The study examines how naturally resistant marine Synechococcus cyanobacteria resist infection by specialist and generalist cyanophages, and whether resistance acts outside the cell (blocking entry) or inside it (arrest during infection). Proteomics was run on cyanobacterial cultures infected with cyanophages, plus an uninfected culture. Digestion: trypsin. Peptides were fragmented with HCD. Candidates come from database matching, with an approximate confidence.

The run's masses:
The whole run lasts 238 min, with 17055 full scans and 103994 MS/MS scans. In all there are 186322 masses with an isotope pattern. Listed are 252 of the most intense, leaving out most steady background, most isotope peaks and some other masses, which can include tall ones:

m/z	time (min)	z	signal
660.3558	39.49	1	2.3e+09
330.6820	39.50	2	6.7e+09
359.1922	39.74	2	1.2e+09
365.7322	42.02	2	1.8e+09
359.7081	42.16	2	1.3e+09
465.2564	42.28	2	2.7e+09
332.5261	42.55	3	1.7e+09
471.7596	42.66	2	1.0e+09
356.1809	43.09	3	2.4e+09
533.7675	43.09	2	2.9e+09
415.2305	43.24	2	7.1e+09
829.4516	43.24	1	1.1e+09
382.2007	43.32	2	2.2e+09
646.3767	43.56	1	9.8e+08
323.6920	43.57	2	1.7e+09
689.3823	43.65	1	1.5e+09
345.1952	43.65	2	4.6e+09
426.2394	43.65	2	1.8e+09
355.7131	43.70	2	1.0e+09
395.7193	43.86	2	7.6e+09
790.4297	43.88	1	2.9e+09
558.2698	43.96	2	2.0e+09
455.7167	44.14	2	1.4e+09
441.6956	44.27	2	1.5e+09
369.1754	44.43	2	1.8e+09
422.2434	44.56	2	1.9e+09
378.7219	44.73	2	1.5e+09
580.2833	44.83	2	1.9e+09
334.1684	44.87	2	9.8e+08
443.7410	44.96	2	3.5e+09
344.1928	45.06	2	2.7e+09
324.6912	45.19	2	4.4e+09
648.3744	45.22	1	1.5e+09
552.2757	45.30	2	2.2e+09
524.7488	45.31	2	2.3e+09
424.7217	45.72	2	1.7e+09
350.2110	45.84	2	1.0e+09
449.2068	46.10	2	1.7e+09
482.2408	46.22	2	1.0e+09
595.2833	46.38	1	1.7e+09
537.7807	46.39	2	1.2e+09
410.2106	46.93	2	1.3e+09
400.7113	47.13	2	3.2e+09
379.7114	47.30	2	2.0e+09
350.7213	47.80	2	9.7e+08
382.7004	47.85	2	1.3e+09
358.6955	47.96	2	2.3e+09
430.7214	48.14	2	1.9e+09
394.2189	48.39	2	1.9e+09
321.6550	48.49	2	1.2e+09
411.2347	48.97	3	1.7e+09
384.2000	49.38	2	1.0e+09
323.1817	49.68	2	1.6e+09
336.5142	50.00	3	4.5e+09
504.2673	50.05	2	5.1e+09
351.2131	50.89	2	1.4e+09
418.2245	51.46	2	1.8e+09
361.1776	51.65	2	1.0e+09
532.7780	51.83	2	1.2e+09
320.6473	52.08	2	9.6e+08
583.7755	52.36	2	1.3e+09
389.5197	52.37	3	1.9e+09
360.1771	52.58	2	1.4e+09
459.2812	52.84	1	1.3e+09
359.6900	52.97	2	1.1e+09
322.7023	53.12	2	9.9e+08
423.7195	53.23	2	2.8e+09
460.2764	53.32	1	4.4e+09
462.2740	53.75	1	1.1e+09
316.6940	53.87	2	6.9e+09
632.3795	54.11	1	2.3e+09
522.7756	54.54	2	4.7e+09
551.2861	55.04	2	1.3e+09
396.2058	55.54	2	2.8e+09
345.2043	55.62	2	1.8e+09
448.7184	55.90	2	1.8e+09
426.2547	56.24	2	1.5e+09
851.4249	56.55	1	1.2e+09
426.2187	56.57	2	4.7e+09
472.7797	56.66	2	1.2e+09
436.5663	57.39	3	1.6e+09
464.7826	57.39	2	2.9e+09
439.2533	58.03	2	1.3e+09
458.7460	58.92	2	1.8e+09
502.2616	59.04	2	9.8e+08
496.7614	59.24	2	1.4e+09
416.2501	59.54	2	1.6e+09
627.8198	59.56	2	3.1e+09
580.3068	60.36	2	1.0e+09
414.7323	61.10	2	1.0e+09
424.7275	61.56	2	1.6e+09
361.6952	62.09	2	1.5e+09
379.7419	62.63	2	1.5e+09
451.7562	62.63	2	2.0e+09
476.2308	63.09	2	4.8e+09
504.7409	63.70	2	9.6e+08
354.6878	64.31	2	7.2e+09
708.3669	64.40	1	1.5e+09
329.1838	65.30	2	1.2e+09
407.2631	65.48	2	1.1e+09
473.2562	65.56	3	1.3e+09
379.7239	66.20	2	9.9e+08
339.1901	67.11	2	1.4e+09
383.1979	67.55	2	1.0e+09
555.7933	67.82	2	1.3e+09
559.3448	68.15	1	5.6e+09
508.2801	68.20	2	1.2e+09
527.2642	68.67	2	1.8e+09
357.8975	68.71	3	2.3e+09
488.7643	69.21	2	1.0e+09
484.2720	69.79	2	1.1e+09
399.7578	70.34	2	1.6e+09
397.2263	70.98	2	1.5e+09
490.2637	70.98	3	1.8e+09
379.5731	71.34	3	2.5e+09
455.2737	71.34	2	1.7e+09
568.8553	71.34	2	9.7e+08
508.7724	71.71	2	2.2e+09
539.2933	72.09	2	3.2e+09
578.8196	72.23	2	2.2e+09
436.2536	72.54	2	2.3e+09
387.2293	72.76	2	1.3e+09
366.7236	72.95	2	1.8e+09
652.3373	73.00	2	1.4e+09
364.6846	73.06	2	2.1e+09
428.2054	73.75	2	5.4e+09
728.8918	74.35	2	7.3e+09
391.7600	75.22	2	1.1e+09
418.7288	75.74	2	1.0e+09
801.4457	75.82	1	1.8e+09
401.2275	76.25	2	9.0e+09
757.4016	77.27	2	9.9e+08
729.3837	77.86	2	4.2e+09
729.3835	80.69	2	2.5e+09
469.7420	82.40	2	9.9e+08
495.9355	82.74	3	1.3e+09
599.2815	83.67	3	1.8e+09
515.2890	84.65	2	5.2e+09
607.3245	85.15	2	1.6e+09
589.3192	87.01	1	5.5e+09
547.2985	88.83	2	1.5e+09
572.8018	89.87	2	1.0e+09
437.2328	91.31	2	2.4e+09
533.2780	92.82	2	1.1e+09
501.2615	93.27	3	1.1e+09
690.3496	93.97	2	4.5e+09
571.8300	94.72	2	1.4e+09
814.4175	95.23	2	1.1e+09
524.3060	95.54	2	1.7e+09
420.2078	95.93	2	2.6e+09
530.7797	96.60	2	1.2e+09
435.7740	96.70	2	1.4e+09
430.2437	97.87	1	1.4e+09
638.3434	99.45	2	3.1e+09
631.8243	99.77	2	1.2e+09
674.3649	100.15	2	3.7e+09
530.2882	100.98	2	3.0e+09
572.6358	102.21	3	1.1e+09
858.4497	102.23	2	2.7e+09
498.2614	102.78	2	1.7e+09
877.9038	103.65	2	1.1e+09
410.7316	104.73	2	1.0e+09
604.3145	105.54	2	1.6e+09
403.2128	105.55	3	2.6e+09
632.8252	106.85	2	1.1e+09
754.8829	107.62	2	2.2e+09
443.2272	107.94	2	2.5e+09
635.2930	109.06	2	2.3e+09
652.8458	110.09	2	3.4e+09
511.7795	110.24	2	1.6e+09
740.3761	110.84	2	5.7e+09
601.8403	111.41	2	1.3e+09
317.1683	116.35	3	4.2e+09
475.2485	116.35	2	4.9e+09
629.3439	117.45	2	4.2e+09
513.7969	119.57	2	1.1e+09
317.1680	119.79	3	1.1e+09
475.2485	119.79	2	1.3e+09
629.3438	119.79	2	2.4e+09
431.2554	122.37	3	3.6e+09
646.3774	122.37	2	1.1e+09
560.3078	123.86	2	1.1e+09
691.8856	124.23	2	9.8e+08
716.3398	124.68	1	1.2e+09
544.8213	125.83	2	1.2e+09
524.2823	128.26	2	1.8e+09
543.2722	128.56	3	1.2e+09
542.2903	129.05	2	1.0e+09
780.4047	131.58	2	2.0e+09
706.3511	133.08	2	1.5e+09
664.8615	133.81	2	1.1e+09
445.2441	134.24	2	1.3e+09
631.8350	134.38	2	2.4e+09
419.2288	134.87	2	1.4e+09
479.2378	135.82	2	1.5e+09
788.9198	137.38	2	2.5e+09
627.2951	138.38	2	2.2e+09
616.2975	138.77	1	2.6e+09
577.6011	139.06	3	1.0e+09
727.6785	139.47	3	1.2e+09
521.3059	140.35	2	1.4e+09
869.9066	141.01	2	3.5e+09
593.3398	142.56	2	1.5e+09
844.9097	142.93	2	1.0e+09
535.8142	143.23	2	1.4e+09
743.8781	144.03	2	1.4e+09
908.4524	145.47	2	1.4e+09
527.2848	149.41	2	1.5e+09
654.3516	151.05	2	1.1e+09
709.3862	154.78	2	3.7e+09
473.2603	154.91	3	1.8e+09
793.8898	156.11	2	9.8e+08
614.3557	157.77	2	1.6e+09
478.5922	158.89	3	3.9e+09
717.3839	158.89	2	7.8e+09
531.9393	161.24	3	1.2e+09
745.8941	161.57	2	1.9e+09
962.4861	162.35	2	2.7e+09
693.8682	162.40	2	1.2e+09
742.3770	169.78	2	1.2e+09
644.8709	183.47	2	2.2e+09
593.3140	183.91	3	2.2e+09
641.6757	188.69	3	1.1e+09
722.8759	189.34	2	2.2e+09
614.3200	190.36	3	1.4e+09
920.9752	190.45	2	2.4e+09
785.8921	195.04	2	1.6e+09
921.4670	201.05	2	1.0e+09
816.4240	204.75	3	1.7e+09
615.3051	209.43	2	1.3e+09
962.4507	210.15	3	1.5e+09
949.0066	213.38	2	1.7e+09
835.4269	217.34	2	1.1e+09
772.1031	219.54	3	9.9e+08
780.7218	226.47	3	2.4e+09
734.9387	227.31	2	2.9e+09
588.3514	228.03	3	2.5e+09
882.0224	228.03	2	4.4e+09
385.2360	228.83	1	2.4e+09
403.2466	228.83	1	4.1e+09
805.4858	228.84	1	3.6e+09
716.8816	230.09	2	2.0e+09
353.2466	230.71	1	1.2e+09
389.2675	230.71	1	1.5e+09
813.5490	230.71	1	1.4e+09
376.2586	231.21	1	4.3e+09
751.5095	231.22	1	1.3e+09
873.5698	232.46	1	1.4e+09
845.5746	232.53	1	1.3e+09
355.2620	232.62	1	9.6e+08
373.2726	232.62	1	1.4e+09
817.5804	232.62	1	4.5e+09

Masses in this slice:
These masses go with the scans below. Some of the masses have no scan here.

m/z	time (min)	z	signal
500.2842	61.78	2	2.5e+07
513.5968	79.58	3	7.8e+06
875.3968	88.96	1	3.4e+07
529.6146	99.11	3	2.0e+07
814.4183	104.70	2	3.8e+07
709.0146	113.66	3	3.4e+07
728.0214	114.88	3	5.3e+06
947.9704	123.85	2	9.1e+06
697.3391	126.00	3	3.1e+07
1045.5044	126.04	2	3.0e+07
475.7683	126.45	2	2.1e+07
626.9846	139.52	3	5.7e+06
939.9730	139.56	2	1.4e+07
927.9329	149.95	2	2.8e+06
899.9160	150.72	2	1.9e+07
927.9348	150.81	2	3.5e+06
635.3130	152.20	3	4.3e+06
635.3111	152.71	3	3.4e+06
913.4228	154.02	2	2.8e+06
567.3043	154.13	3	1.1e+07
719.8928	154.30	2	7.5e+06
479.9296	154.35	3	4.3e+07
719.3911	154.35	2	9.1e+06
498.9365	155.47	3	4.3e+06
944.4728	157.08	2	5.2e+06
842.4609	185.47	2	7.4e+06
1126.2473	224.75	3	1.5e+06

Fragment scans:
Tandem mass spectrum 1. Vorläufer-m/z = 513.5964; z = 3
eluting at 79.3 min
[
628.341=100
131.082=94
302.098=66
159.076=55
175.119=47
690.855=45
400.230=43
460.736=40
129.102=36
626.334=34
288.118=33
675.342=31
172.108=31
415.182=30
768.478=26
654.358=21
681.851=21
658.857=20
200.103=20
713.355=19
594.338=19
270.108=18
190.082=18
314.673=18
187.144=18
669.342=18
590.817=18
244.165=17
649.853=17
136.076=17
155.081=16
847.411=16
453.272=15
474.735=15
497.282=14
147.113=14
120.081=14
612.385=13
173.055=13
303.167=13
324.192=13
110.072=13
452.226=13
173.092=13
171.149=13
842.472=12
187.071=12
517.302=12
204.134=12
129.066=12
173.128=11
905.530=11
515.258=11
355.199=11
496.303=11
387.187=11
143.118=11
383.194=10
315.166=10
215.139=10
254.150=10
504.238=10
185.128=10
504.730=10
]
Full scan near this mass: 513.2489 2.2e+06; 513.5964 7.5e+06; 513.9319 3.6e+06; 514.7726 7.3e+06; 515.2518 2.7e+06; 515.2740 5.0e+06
ID: SAEAM(ox)GAHGVVLPQR
ID confidence: 0.99
Explained peaks: y1 = 175.119 | y3 = 400.230 | y5 = 612.385 | y7 = 768.478 | y8 = 905.530 | y8++ = 453.272 | y10++ = 517.302 | y11++ = 590.817 | y12++ = 626.334 | y13++ = 690.855 | b2 = 159.076 | b3 = 288.118 | y12-CH4SO++ = 594.338 | y13-CH4SO++ = 658.857 | y13-H2O++ = 681.851 | b3-H2O = 270.108 | b11-H2O++ = 504.730 | a2 = 131.082 | imm. H = 110.072

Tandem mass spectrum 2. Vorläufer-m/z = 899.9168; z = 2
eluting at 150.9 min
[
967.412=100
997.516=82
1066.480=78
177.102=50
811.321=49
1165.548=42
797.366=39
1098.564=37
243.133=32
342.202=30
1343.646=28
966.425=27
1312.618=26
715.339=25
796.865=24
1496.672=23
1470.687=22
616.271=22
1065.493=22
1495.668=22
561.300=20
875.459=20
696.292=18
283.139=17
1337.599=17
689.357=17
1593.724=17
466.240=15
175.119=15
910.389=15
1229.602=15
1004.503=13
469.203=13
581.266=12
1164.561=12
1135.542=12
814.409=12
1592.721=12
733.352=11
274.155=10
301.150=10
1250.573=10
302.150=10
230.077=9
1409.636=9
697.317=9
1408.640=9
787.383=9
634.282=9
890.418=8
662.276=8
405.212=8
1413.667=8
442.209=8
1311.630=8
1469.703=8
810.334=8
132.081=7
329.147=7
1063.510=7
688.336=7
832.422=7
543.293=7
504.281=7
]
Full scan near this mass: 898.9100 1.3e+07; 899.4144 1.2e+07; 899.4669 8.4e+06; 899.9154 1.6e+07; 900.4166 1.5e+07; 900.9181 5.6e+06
ID: GDGVGTFVVGVN(deam)DDQYR
ID confidence: 0.99
Explained peaks: y1 = 175.119 | y3 = 466.240 | y4 = 581.266 | y5 = 696.292 | y6 = 811.321 | y7 = 910.389 | y8 = 967.412 | y9 = 1066.480 | y10 = 1165.548 | y11 = 1312.618 | y12 = 1413.667 | y13 = 1470.687 | b3 = 230.077 | b4 = 329.147 | b7 = 634.282 | b8 = 733.352 | b9 = 832.422 | b6-H2O = 469.203 | b7-H2O = 616.271 | b8-H2O = 715.339 | b9-H2O = 814.409 | a4 = 301.150 | internal VGTF = 405.212

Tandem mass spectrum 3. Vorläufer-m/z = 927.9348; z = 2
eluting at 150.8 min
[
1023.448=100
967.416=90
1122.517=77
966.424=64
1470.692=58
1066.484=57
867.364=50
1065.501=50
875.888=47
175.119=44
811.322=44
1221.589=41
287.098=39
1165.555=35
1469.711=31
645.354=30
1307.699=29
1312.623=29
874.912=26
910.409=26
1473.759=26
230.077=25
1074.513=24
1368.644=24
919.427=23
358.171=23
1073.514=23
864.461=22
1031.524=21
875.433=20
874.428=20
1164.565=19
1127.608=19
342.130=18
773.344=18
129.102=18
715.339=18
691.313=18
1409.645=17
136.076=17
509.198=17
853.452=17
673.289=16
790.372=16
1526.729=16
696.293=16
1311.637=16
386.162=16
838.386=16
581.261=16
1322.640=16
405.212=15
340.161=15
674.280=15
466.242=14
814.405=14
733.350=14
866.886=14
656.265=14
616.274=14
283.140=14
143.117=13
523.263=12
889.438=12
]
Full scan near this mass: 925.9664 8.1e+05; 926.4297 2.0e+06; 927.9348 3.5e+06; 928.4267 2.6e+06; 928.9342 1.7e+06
ID: GDGVGTFVVGVND(cam)DQYR
ID confidence: 0.50
Could also be: (cam)-GDGVGTFVVGVNDDQYR (0.05)
The doubt is over which residue is modified.
Explained peaks (first sequence): y1 = 175.119 | y3 = 466.242 | y4 = 581.261 | y6 = 867.364 | y7 = 966.424 | y8 = 1023.448 | y9 = 1122.517 | y10 = 1221.589 | y11 = 1368.644 | y12 = 1469.711 | y13 = 1526.729 | b3 = 230.077 | b5 = 386.162 | b8 = 733.350 | b10 = 889.438 | b7-H2O = 616.274 | b8-H2O = 715.339 | b9-H2O = 814.405 | a5 = 358.171 | p-NH3++ = 919.427 | internal VGTF = 405.212 | imm. Y = 136.076

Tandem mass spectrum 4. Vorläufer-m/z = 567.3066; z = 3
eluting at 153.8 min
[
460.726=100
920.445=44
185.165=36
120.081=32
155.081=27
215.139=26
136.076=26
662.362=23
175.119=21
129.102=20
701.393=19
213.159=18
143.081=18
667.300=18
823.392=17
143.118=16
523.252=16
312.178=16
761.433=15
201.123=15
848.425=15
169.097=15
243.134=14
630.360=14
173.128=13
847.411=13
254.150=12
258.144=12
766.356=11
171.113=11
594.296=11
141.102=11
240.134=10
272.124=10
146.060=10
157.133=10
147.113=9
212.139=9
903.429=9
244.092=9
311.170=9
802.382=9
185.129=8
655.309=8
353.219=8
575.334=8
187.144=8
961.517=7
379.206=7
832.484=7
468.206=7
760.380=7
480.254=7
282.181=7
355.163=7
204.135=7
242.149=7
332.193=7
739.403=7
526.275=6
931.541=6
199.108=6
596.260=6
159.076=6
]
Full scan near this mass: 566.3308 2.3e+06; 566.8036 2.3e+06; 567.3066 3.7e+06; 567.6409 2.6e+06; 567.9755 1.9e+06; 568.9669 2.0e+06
ID: AAEAPTVVLM(ox)AGLQGAGK
ID confidence: 0.99
Explained peaks: y1 = 147.113 | y2 = 204.135 | y4 = 332.193 | y7 = 630.360 | y8 = 701.393 | y9 = 848.425 | y10 = 961.517 | b2 = 143.081 | b3 = 272.124 | b8 = 739.403 | y1-H2O = 129.102 | y3-NH3 = 258.144 | b6-H2O = 523.252

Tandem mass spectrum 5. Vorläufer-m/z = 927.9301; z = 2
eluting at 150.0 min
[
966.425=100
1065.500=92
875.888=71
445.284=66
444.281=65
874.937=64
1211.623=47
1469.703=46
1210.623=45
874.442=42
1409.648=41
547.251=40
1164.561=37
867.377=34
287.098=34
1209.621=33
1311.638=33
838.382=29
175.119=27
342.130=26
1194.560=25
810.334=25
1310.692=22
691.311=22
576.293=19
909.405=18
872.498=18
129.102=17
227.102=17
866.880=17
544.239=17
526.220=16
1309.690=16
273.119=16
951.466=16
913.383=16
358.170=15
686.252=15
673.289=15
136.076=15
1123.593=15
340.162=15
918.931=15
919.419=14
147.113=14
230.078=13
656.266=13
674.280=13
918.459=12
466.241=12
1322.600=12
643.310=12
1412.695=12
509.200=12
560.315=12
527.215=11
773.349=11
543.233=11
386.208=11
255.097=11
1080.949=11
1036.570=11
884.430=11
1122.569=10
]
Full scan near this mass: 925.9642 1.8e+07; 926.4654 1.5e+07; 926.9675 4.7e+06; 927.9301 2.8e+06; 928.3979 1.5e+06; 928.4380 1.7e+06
ID: GD(cam)GVGTFVVGVNDDQYR
ID confidence: 0.35
Could also be: (cam)-GDGVGTFVVGVNDDQYR (0.30)
The doubt is over which residue is modified.
Explained peaks (first sequence): y1 = 175.119 | y3 = 466.241 | y6 = 810.334 | y7 = 909.405 | y8 = 966.425 | y9 = 1065.500 | y10 = 1164.561 | y11 = 1311.638 | y12 = 1412.695 | y13 = 1469.703 | b2 = 230.078 | b3 = 287.098 | b6 = 544.239 | b7 = 691.311 | b6-H2O = 526.220 | b7-H2O = 673.289 | p-H2O++ = 918.931 | p-NH3++ = 919.419 | imm. Y = 136.076

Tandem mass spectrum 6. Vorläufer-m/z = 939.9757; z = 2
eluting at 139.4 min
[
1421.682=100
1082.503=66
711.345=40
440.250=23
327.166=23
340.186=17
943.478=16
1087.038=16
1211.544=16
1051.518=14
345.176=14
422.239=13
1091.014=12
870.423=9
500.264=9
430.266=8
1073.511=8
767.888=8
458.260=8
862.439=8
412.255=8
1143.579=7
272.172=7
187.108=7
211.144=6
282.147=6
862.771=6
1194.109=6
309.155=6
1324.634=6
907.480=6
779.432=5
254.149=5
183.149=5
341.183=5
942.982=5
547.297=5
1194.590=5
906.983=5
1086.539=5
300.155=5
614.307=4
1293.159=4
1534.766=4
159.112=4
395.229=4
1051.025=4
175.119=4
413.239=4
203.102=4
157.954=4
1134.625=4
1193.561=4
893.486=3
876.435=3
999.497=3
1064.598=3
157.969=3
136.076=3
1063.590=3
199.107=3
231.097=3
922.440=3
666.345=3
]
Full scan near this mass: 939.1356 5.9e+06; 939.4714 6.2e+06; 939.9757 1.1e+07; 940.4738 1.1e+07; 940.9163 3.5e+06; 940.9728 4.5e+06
ID: SVGTLPLEPDQQNPMPR
ID confidence: 0.99
Explained peaks: y1 = 175.119 | y2 = 272.172 | y4 = 500.264 | y5 = 614.307 | y7 = 870.423 | y9 = 1082.503 | y10 = 1211.544 | y11 = 1324.634 | y12 = 1421.682 | y12++ = 711.345 | y13 = 1534.766 | y13++ = 767.888 | b2 = 187.108 | b4 = 345.176 | b5 = 458.260 | b4-H2O = 327.166 | b5-H2O = 440.250 | b8-H2O = 779.432 | a2 = 159.112 | a5 = 430.266 | internal LP-CO = 183.149 | internal LP = 211.144 | internal PLE = 340.186

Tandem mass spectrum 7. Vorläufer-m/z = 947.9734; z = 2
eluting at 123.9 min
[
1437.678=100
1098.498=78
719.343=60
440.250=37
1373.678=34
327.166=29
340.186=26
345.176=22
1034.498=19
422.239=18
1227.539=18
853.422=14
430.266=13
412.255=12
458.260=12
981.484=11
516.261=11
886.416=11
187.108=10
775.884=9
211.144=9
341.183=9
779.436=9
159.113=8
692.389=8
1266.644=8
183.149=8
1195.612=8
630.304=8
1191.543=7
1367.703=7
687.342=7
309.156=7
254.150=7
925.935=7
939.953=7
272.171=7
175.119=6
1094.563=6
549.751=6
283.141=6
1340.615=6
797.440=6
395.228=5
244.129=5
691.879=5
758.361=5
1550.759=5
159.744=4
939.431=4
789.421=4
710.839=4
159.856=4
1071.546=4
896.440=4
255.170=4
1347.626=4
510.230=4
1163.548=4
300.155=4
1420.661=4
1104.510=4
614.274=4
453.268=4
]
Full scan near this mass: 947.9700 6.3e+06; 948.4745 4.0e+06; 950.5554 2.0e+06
Against scan 6, this peptide measures about 16.00 Da heavier. Recurring here: that scan's b2, b4, b5, y1 and y2. Moved by the same mass: scan 6's y4 to 516.261, y5 to 630.304, y7 to 886.416, y9 to 1098.498, y10 to 1227.539.
ID: SVGTLPLEPDQQNPM(ox)PR
ID confidence: 0.99
Explained peaks: y1 = 175.119 | y2 = 272.171 | y4 = 516.261 | y5 = 630.304 | y6 = 758.361 | y7 = 886.416 | y9 = 1098.498 | y9++ = 549.751 | y10 = 1227.539 | y10++ = 614.274 | y11 = 1340.615 | y12 = 1437.678 | y12++ = 719.343 | y13 = 1550.759 | y13++ = 775.884 | b2 = 187.108 | b3 = 244.129 | b4 = 345.176 | b5 = 458.260 | b8 = 797.440 | y9-CH4SO = 1034.498 | y10-CH4SO = 1163.548 | y12-CH4SO = 1373.678 | y12-NH3 = 1420.661 | y12-CH4SO++ = 687.342 | b4-H2O = 327.166 | b5-H2O = 440.250 | b8-H2O = 779.436 | a2 = 159.113 | a5 = 430.266 | internal LP-CO = 183.149 | internal LP = 211.144 | internal PLE = 340.186 | internal LPLE = 453.268

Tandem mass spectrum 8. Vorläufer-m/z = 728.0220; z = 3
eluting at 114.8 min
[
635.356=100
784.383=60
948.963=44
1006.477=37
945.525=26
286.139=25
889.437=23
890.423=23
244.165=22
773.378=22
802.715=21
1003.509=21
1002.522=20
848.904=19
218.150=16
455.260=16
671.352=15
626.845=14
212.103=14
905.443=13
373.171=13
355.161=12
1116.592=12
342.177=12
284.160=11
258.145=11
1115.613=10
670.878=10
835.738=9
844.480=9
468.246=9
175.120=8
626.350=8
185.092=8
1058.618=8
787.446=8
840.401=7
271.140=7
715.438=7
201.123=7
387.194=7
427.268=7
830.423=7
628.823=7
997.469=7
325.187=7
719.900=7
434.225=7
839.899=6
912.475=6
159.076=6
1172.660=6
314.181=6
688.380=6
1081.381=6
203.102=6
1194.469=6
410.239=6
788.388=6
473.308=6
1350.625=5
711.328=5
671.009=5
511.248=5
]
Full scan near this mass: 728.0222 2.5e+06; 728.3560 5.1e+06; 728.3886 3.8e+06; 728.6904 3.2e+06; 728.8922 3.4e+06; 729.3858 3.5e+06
ID: (cam)-IDSLEPEERPEPLADTDAK
ID confidence: 0.35
Explained peaks: y2 = 218.150 | y4 = 434.225 | y8 = 830.423 | y14++ = 784.383 | y15++ = 848.904 | y16++ = 905.443 | y17++ = 948.963 | y18++ = 1006.477 | b2 = 286.139 | b3 = 373.171 | y2-NH3 = 201.123 | y15-H2O++ = 839.899 | y18-H2O++ = 997.469 | b3-H2O = 355.161 | b4-H2O = 468.246 | b13-NH3++ = 773.378 | a2 = 258.145 | y15-H2O++ 13C = 840.401

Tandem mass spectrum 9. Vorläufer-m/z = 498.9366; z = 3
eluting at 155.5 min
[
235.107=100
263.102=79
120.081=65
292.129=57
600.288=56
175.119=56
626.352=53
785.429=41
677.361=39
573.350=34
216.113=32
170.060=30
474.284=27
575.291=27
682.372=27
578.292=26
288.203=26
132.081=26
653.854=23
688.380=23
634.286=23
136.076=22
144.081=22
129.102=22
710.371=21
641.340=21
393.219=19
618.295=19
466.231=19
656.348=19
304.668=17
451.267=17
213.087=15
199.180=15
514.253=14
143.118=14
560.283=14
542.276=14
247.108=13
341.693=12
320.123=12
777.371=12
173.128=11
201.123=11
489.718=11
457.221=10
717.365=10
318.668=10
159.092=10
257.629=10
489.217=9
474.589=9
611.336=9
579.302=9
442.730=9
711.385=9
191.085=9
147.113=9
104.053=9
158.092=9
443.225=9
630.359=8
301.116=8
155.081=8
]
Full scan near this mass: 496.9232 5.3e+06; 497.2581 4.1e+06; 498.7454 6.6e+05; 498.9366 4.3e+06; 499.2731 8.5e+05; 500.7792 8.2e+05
ID: (cam)-WNRPVPDVWLR
ID confidence: 0.85
Explained peaks: y1 = 175.119 | y2 = 288.203 | y3 = 474.284 | y4 = 573.350 | y5 = 688.380 | y6 = 785.429 | y6++ = 393.219 | y10++ = 626.352 | b3 = 514.253 | b3++ = 257.629 | b5 = 710.371 | y1-NH3 = 158.092 | a1 = 216.113 | imm. W = 159.092

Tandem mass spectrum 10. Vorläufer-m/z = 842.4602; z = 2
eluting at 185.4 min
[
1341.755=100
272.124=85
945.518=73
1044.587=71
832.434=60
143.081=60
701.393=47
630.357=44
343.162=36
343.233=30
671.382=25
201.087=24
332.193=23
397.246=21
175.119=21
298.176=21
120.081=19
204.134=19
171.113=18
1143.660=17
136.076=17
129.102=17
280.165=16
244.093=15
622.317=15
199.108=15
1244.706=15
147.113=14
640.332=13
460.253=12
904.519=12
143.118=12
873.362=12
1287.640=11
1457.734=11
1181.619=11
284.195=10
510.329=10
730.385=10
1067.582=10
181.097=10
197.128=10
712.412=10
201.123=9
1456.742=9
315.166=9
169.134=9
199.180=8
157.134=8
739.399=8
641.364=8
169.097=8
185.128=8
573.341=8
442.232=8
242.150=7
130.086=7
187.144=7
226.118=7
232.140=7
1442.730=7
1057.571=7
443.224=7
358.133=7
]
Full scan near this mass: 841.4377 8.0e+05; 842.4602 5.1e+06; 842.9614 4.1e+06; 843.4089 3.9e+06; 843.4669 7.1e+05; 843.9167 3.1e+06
Against scan 4, this peptide measures about 15.99 Da lighter. The peaks in common include that scan's b2, b3, b8, y1, y2, y4, y7 and y8. Moved by the same mass: scan 4's y9 to 832.434, y10 to 945.518.
ID: AAEAPTVVLMAGLQGAGK
ID confidence: 0.99
Explained peaks: y1 = 147.113 | y2 = 204.134 | y4 = 332.193 | y5 = 460.253 | y6 = 573.341 | y7 = 630.357 | y8 = 701.393 | y9 = 832.434 | y10 = 945.518 | y11 = 1044.587 | y12 = 1143.660 | y13 = 1244.706 | y14 = 1341.755 | y14++ = 671.382 | b2 = 143.081 | b3 = 272.124 | b4 = 343.162 | b7 = 640.332 | b8 = 739.399 | y1-H2O = 129.102 | y1-NH3 = 130.086 | y4-NH3 = 315.166 | y5-NH3 = 443.224 | b7-H2O = 622.317 | internal GL-CO = 143.118 | internal AP = 169.097 | internal GL = 171.113 | internal PT-H2O = 181.097 | internal PT = 199.108 | internal AE = 201.087 | internal TV = 201.123 | internal LQ = 242.150 | internal PTV-H2O = 280.165 | internal PTV = 298.176 | internal PTVV = 397.246 | internal PTVVL = 510.329 | internal PTVVLM = 641.364
Likely also present: DQNFNYATEFIPVK (2+), giving b2 = 244.093 | y3 = 343.233 | b3 = 358.133 | y8 = 904.519 | y9 = 1067.582 | y10 = 1181.619 | y12 = 1442.730

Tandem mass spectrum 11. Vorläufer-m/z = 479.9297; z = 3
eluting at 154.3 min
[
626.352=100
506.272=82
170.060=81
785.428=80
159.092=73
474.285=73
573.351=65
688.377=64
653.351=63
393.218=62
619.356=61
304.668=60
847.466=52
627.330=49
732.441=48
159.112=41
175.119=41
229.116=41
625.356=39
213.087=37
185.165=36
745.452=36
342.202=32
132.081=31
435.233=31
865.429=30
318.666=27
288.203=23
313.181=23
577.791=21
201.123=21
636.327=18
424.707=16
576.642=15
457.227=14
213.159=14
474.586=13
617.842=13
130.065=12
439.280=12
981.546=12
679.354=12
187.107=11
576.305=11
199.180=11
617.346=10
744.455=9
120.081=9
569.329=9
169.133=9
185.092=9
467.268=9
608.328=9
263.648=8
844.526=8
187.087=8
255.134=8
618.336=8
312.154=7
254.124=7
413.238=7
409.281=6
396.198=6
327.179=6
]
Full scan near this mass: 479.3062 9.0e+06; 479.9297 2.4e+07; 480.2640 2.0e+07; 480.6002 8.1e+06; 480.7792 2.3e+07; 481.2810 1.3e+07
Relative to scan 9, this peptide measures about 57.02 Da lighter. Shared peaks include scan 9's y1, y2, y3, y4, y5, y6, y6++ and y10++. Shifted by that mass, divided by the ion's charge: that scan's b3 to 457.227, b3++ to 229.116, b5 to 653.351.
ID: WNRPVPDVWLR
ID confidence: 0.99
Explained peaks: y1 = 175.119 | y2 = 288.203 | y3 = 474.285 | y4 = 573.351 | y5 = 688.377 | y6 = 785.428 | y6++ = 393.218 | y8 = 981.546 | y9++ = 569.329 | y10++ = 626.352 | b3 = 457.227 | b3++ = 229.116 | b5 = 653.351 | b5++ = 327.179 | b7 = 865.429 | y10-H2O++ = 617.346 | y10-NH3++ = 617.842 | b5-NH3 = 636.327 | b5-NH3++ = 318.666 | b7-NH3++ = 424.707 | a5 = 625.356 | internal PD-CO = 185.092 | internal PD = 213.087 | internal VPD = 312.154 | imm. W = 159.092

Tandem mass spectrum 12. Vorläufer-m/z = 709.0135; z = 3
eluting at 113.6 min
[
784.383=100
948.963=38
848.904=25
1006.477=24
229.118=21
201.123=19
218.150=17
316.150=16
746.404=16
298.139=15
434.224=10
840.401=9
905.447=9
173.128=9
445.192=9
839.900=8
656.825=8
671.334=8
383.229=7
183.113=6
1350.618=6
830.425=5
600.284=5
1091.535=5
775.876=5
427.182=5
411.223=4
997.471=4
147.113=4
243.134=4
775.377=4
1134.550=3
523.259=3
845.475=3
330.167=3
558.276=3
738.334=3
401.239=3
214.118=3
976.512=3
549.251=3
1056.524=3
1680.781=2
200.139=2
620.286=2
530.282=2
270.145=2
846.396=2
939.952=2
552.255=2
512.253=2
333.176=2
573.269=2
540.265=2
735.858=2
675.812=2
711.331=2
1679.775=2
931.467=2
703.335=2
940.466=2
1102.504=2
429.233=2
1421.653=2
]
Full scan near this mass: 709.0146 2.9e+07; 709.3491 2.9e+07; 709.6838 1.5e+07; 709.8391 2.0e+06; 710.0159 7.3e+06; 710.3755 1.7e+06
ID: IDSLEPEERPEPLADTDAK
ID confidence: 0.99
Explained peaks: y1 = 147.113 | y2 = 218.150 | y3 = 333.176 | y4 = 434.224 | y5 = 549.251 | y6 = 620.286 | y8 = 830.425 | y10 = 1056.524 | y12++ = 671.334 | y13++ = 735.858 | y15++ = 848.904 | y16++ = 905.447 | y17++ = 948.963 | y18++ = 1006.477 | b2 = 229.118 | b3 = 316.150 | b4 = 429.233 | b5 = 558.276 | y2-H2O = 200.139 | y14-H2O++ = 775.377 | y14-NH3++ = 775.876 | y15-NH3 = 1679.775 | y15-H2O++ = 839.900 | y17-H2O++ = 939.952 | y18-H2O++ = 997.471 | b3-H2O = 298.139 | b4-H2O = 411.223 | b5-H2O = 540.265 | a2 = 201.123 | a4 = 401.239 | a5 = 530.282 | p-NH3+++ = 703.335 | internal LE = 243.134 | internal SLE = 330.167 | internal DSLE = 445.192 | y15-H2O++ 13C = 840.401 | y15-NH3 13C = 1680.781

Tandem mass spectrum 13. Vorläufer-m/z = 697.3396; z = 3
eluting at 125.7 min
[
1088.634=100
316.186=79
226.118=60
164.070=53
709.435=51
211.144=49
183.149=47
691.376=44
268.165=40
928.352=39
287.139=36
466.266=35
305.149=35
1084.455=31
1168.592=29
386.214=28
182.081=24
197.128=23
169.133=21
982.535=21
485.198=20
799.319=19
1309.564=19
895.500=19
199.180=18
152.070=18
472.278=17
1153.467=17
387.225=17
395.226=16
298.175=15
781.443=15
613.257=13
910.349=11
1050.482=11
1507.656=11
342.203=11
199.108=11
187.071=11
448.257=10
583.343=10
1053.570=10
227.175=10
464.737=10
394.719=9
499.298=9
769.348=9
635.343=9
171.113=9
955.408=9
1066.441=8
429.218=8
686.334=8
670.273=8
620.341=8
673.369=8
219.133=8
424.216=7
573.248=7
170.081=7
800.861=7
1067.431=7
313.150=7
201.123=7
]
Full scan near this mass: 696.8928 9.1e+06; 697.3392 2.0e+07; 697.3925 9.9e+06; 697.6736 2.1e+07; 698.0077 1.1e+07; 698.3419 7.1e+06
ID: GVPQSGDGAGEEPQPTPVAPLS
ID confidence: 0.90
Explained peaks: y2 = 219.133 | y3 = 316.186 | y4 = 387.225 | y6 = 583.343 | y8 = 781.443 | b9 = 769.348 | b11 = 955.408 | b12 = 1084.455 | b14 = 1309.564 | b16 = 1507.656 | y2-H2O = 201.123 | y3-H2O = 298.175 | b12-H2O = 1066.441 | b12-NH3 = 1067.431
Likely also present: ILDASGEPILPNR (2+), giving b2 = 227.175 | b3 = 342.203 | y3 = 386.214 | y4 = 499.298 | b7 = 686.334 | y6 = 709.435 | y8 = 895.500 | y9 = 982.535 | y10 = 1053.570 | y11 = 1168.592

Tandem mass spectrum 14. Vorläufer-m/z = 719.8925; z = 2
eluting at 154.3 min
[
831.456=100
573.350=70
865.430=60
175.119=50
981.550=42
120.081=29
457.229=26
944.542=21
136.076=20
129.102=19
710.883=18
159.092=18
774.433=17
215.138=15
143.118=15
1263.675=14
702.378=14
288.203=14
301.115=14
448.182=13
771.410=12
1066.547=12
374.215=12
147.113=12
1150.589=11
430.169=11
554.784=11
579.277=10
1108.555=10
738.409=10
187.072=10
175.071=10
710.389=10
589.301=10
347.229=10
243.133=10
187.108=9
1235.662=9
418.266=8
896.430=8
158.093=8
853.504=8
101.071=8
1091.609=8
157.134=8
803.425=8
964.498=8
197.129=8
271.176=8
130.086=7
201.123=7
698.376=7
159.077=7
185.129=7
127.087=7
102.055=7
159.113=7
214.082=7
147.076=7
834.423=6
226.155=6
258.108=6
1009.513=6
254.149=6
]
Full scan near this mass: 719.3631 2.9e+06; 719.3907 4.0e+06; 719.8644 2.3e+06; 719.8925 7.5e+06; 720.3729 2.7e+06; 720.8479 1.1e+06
ID: WNRPVPDVWLR via the M+1 peak
ID confidence: 0.99
Explained peaks: y1 = 175.119 | y2 = 288.203 | y4 = 573.350 | y8 = 981.550 | b3 = 457.229 | b7 = 865.430 | b8 = 964.498 | b9 = 1150.589 | y1-NH3 = 158.093 | y2-NH3 = 271.176 | p-H2O++ = 710.389 | p-NH3++ = 710.883 | imm. W = 159.092

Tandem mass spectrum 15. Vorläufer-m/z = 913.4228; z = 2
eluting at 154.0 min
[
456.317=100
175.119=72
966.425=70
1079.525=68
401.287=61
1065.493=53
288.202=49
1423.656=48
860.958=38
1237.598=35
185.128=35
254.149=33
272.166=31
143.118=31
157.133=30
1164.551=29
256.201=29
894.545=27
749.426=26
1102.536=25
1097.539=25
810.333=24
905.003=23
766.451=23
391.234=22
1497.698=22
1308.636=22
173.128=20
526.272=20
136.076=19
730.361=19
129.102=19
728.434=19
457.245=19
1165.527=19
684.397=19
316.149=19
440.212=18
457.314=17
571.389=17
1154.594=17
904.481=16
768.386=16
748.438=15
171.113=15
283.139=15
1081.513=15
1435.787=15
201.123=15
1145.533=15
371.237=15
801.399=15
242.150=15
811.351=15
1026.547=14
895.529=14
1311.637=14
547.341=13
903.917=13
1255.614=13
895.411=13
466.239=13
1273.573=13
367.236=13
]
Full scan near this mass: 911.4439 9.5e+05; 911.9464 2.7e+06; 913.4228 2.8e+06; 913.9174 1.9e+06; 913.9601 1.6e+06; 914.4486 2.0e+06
Compared with scan 2, the neutral mass is about 27.01 Da heavier. Recurring here: that scan's y1 and y3. Shifted by that mass: scan 2's y13 to 1497.698.
ID: GDGVGT(fo)FVVGVNDDQYR
ID confidence: 0.85
Explained peaks: y1 = 175.119 | y3 = 466.239 | y6 = 810.333 | y8 = 966.425 | y9 = 1065.493 | y10 = 1164.551 | y11 = 1311.637 | y13 = 1497.698 | y12-NH3 = 1423.656 | imm. Y = 136.076

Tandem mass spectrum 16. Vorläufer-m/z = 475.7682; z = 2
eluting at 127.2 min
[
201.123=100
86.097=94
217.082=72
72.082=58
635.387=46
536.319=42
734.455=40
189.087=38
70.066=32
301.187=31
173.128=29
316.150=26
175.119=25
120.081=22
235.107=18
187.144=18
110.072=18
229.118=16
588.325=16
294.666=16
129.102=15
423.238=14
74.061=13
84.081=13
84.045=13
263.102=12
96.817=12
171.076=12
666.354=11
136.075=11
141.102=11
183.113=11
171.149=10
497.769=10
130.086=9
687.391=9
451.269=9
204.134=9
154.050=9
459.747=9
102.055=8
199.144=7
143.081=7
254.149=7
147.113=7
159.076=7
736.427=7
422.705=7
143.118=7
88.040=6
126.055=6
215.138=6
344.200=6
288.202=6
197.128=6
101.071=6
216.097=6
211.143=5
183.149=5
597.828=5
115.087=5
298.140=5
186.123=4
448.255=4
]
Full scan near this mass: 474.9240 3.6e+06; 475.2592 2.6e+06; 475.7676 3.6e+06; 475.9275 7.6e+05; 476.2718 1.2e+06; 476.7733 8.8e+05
ID: SEVVLTFR
ID confidence: 0.98
Explained peaks: y1 = 175.119 | y3 = 423.238 | y4 = 536.319 | y5 = 635.387 | y6 = 734.455 | b2 = 217.082 | b3 = 316.150 | b3-H2O = 298.140 | a2 = 189.087 | internal VV-CO = 171.149 | internal LT-CO = 187.144 | internal LT-H2O = 197.128 | internal VV = 199.144 | internal EV-CO = 201.123 | internal LT = 215.138 | internal EV = 229.118 | imm. V = 72.082 | imm. T = 74.061 | imm. E-H2O = 84.045 | imm. L/I = 86.097 | imm. E = 102.055 | imm. F = 120.081

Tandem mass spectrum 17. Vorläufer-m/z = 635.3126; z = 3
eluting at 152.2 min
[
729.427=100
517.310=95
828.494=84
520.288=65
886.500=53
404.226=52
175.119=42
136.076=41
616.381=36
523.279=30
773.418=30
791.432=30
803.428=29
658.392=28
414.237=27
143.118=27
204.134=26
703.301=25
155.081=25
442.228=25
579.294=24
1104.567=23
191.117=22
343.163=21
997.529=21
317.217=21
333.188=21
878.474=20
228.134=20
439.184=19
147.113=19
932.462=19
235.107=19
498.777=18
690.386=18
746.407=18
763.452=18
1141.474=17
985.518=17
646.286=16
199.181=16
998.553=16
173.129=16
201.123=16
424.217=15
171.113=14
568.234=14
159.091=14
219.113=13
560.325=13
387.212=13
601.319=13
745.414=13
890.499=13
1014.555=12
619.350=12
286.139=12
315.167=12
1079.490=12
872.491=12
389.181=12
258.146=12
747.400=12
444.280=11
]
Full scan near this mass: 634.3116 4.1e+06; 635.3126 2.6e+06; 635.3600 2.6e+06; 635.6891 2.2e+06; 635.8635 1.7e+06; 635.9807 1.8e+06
ID: M(ox)LQQEGPPEDFVIATGR
ID confidence: 0.99
Explained peaks: y1 = 175.119 | y3 = 333.188 | y4 = 404.226 | y5 = 517.310 | y6 = 616.381 | y7 = 763.452 | y8 = 878.474 | y10 = 1104.567 | y11++ = 601.319 | b3 = 389.181 | b5 = 646.286 | b6 = 703.301 | b10 = 1141.474 | internal PPED = 439.184

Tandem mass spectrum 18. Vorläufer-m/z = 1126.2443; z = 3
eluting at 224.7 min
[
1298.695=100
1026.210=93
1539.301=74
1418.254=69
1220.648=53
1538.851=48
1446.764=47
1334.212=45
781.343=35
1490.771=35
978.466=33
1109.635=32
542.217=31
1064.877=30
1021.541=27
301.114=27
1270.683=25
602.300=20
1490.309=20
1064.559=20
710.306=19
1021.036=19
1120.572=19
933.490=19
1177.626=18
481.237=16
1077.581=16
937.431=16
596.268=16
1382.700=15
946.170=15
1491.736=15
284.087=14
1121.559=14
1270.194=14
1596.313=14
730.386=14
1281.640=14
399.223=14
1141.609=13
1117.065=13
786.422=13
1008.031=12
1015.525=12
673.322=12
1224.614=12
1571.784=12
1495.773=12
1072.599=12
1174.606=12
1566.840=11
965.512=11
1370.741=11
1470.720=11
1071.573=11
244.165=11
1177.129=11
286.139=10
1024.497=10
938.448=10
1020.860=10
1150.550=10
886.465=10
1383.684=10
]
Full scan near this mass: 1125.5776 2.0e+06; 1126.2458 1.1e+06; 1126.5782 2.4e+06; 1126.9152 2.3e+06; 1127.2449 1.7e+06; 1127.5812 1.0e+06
ID: GQDPSGPAAGVSAQLGARPLGWEQLFALGQANGR
ID confidence: 0.90
Explained peaks: y6 = 602.300 | y8 = 786.422 | y9 = 933.490 | y19++ = 1021.036 | y20++ = 1077.581 | y21++ = 1141.609 | y22++ = 1177.129 | y23++ = 1220.648 | y24++ = 1270.194 | y25++ = 1298.695 | y26++ = 1334.212 | y28++ = 1418.254 | y29++ = 1446.764 | y31+++ = 1026.210 | y32++ = 1596.313 | b3 = 301.114 | b6 = 542.217 | b8 = 710.306 | b9 = 781.343 | b11 = 937.431 | b3-NH3 = 284.087 | p-NH3+++ = 1120.572 | internal PSGPAA = 481.237 | y19++ 13C = 1021.541 | y22++ 13C = 1177.626

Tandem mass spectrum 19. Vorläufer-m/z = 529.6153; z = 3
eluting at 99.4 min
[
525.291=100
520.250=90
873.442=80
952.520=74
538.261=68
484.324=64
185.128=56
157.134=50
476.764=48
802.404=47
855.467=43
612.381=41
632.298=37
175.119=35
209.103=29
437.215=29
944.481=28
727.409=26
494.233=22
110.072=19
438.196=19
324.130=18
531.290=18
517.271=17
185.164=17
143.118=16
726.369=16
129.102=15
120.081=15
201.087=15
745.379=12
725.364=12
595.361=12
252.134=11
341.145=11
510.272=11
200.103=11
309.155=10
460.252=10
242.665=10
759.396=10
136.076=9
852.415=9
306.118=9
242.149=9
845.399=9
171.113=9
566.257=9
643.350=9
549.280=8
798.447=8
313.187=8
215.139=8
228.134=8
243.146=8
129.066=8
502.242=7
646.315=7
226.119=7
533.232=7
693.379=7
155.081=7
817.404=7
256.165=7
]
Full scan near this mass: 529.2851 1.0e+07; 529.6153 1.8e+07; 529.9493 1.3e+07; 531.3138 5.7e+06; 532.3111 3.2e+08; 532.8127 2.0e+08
ID: HADLTPPGADQPIVR
ID confidence: 0.99
Explained peaks: y1 = 175.119 | y4 = 484.324 | y4++ = 242.665 | y5 = 612.381 | y6 = 727.409 | y7 = 798.447 | y8 = 855.467 | y9 = 952.520 | y9++ = 476.764 | y10++ = 525.291 | y13+++ = 460.252 | b2 = 209.103 | b3 = 324.130 | b4 = 437.215 | b5 = 538.261 | y5-NH3 = 595.361 | b3-H2O = 306.118 | b5-H2O = 520.250 | b6-H2O++ = 309.155 | internal GA = 129.066 | internal PG = 155.081 | internal LT = 215.139 | internal QP = 226.119 | internal PPG = 252.134 | internal DQP = 341.145 | internal PPGAD = 438.196 | internal PPGADQ = 566.257 | imm. H = 110.072

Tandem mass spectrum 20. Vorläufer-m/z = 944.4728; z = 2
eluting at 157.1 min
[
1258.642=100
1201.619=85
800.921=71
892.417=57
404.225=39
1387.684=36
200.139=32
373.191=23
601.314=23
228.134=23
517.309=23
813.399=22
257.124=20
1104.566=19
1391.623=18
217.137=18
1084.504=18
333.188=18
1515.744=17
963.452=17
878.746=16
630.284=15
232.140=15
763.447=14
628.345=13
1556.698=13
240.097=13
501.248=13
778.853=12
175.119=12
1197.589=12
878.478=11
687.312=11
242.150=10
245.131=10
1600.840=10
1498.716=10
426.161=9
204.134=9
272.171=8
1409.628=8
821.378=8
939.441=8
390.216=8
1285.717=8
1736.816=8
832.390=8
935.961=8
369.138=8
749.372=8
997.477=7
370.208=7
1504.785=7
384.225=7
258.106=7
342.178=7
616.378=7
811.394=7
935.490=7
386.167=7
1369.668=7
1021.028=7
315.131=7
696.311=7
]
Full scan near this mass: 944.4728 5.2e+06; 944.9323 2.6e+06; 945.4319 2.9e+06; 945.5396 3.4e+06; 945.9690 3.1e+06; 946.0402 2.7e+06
Against scan 17, the neutral mass is about 15.98 Da lighter. The peaks in common include that scan's y3, y4, y5, y6, y7, y8, y10 and y11++. Shifted by that mass: scan 17's b3 to 373.191, b6 to 687.312.
ID: MLQQEGPPEDFVIATGR
ID confidence: 0.90
Explained peaks: y1 = 175.119 | y2 = 232.140 | y3 = 333.188 | y4 = 404.225 | y5 = 517.309 | y6 = 616.378 | y7 = 763.447 | y8 = 878.478 | y10 = 1104.566 | y11 = 1201.619 | y11++ = 601.314 | y12 = 1258.642 | y13 = 1387.684 | y14 = 1515.744 | b2 = 245.131 | b3 = 373.191 | b4 = 501.248 | b6 = 687.312 | y13-H2O = 1369.668 | y14-NH3 = 1498.716 | y14-H2O++ = 749.372 | y15-H2O++ = 813.399 | a2 = 217.137 | p-NH3++ = 935.961 | internal QE-H2O = 240.097 | internal LQ = 242.150 | internal QQ = 257.124 | internal QE = 258.106 | internal QEG = 315.131 | internal LQQ = 370.208 | internal QQE = 386.167

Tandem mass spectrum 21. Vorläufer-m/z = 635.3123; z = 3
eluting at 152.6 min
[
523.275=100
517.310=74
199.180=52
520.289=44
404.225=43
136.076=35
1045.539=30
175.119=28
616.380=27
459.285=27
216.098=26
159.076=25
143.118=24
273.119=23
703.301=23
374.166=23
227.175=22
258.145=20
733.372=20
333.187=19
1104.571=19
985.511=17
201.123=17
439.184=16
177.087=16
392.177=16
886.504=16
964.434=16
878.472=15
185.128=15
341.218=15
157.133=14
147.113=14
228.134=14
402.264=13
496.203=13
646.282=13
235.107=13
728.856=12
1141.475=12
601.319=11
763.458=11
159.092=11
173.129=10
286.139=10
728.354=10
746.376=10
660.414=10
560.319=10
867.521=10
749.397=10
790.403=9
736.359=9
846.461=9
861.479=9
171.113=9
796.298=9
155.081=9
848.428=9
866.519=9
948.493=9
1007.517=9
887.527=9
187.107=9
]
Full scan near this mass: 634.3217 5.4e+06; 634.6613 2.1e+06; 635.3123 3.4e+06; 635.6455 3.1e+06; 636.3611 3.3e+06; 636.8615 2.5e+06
The same precursor as scan 17 and at about the same time. The peaks in common include that scan's y3, y4, y5, y6, y7, y8, y10 and y11++.
ID: M(ox)LQQEGPPEDFVIATGR
ID confidence: 0.99
Explained peaks: y1 = 175.119 | y3 = 333.187 | y4 = 404.225 | y5 = 517.310 | y6 = 616.380 | y7 = 763.458 | y8 = 878.472 | y9 = 1007.517 | y10 = 1104.571 | y11++ = 601.319 | b5 = 646.282 | b6 = 703.301 | b10 = 1141.475 | b7-CH4SO = 736.359 | internal PPED = 439.184

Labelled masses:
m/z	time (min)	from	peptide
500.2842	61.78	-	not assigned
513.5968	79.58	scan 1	SAEAM(ox)GAHGVVLPQR
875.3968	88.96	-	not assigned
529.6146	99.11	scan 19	HADLTPPGADQPIVR
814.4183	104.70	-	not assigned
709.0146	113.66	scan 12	IDSLEPEERPEPLADTDAK
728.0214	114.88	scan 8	(cam)-IDSLEPEERPEPLADTDAK (only a guess)
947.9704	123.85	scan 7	SVGTLPLEPDQQNPM(ox)PR
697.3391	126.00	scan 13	GVPQSGDGAGEEPQPTPVAPLS
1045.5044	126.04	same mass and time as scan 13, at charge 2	GVPQSGDGAGEEPQPTPVAPLS
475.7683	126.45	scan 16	SEVVLTFR
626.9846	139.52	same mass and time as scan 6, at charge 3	SVGTLPLEPDQQNPMPR
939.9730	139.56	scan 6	SVGTLPLEPDQQNPMPR
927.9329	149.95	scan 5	GD(cam)GVGTFVVGVNDDQYR (only a guess)
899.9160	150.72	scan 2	GDGVGTFVVGVN(deam)DDQYR
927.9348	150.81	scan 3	GDGVGTFVVGVND(cam)DQYR (only a guess)
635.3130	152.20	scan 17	M(ox)LQQEGPPEDFVIATGR
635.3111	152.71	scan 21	M(ox)LQQEGPPEDFVIATGR
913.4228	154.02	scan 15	GDGVGT(fo)FVVGVNDDQYR
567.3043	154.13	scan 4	AAEAPTVVLM(ox)AGLQGAGK
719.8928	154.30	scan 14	WNRPVPDVWLR via the M+1 peak
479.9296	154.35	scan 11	WNRPVPDVWLR
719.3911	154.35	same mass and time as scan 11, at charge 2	WNRPVPDVWLR
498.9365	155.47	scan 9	(cam)-WNRPVPDVWLR
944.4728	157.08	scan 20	MLQQEGPPEDFVIATGR
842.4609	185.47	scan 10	AAEAPTVVLMAGLQGAGK
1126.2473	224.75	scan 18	GQDPSGPAAGVSAQLGARPLGWEQLFALGQANGR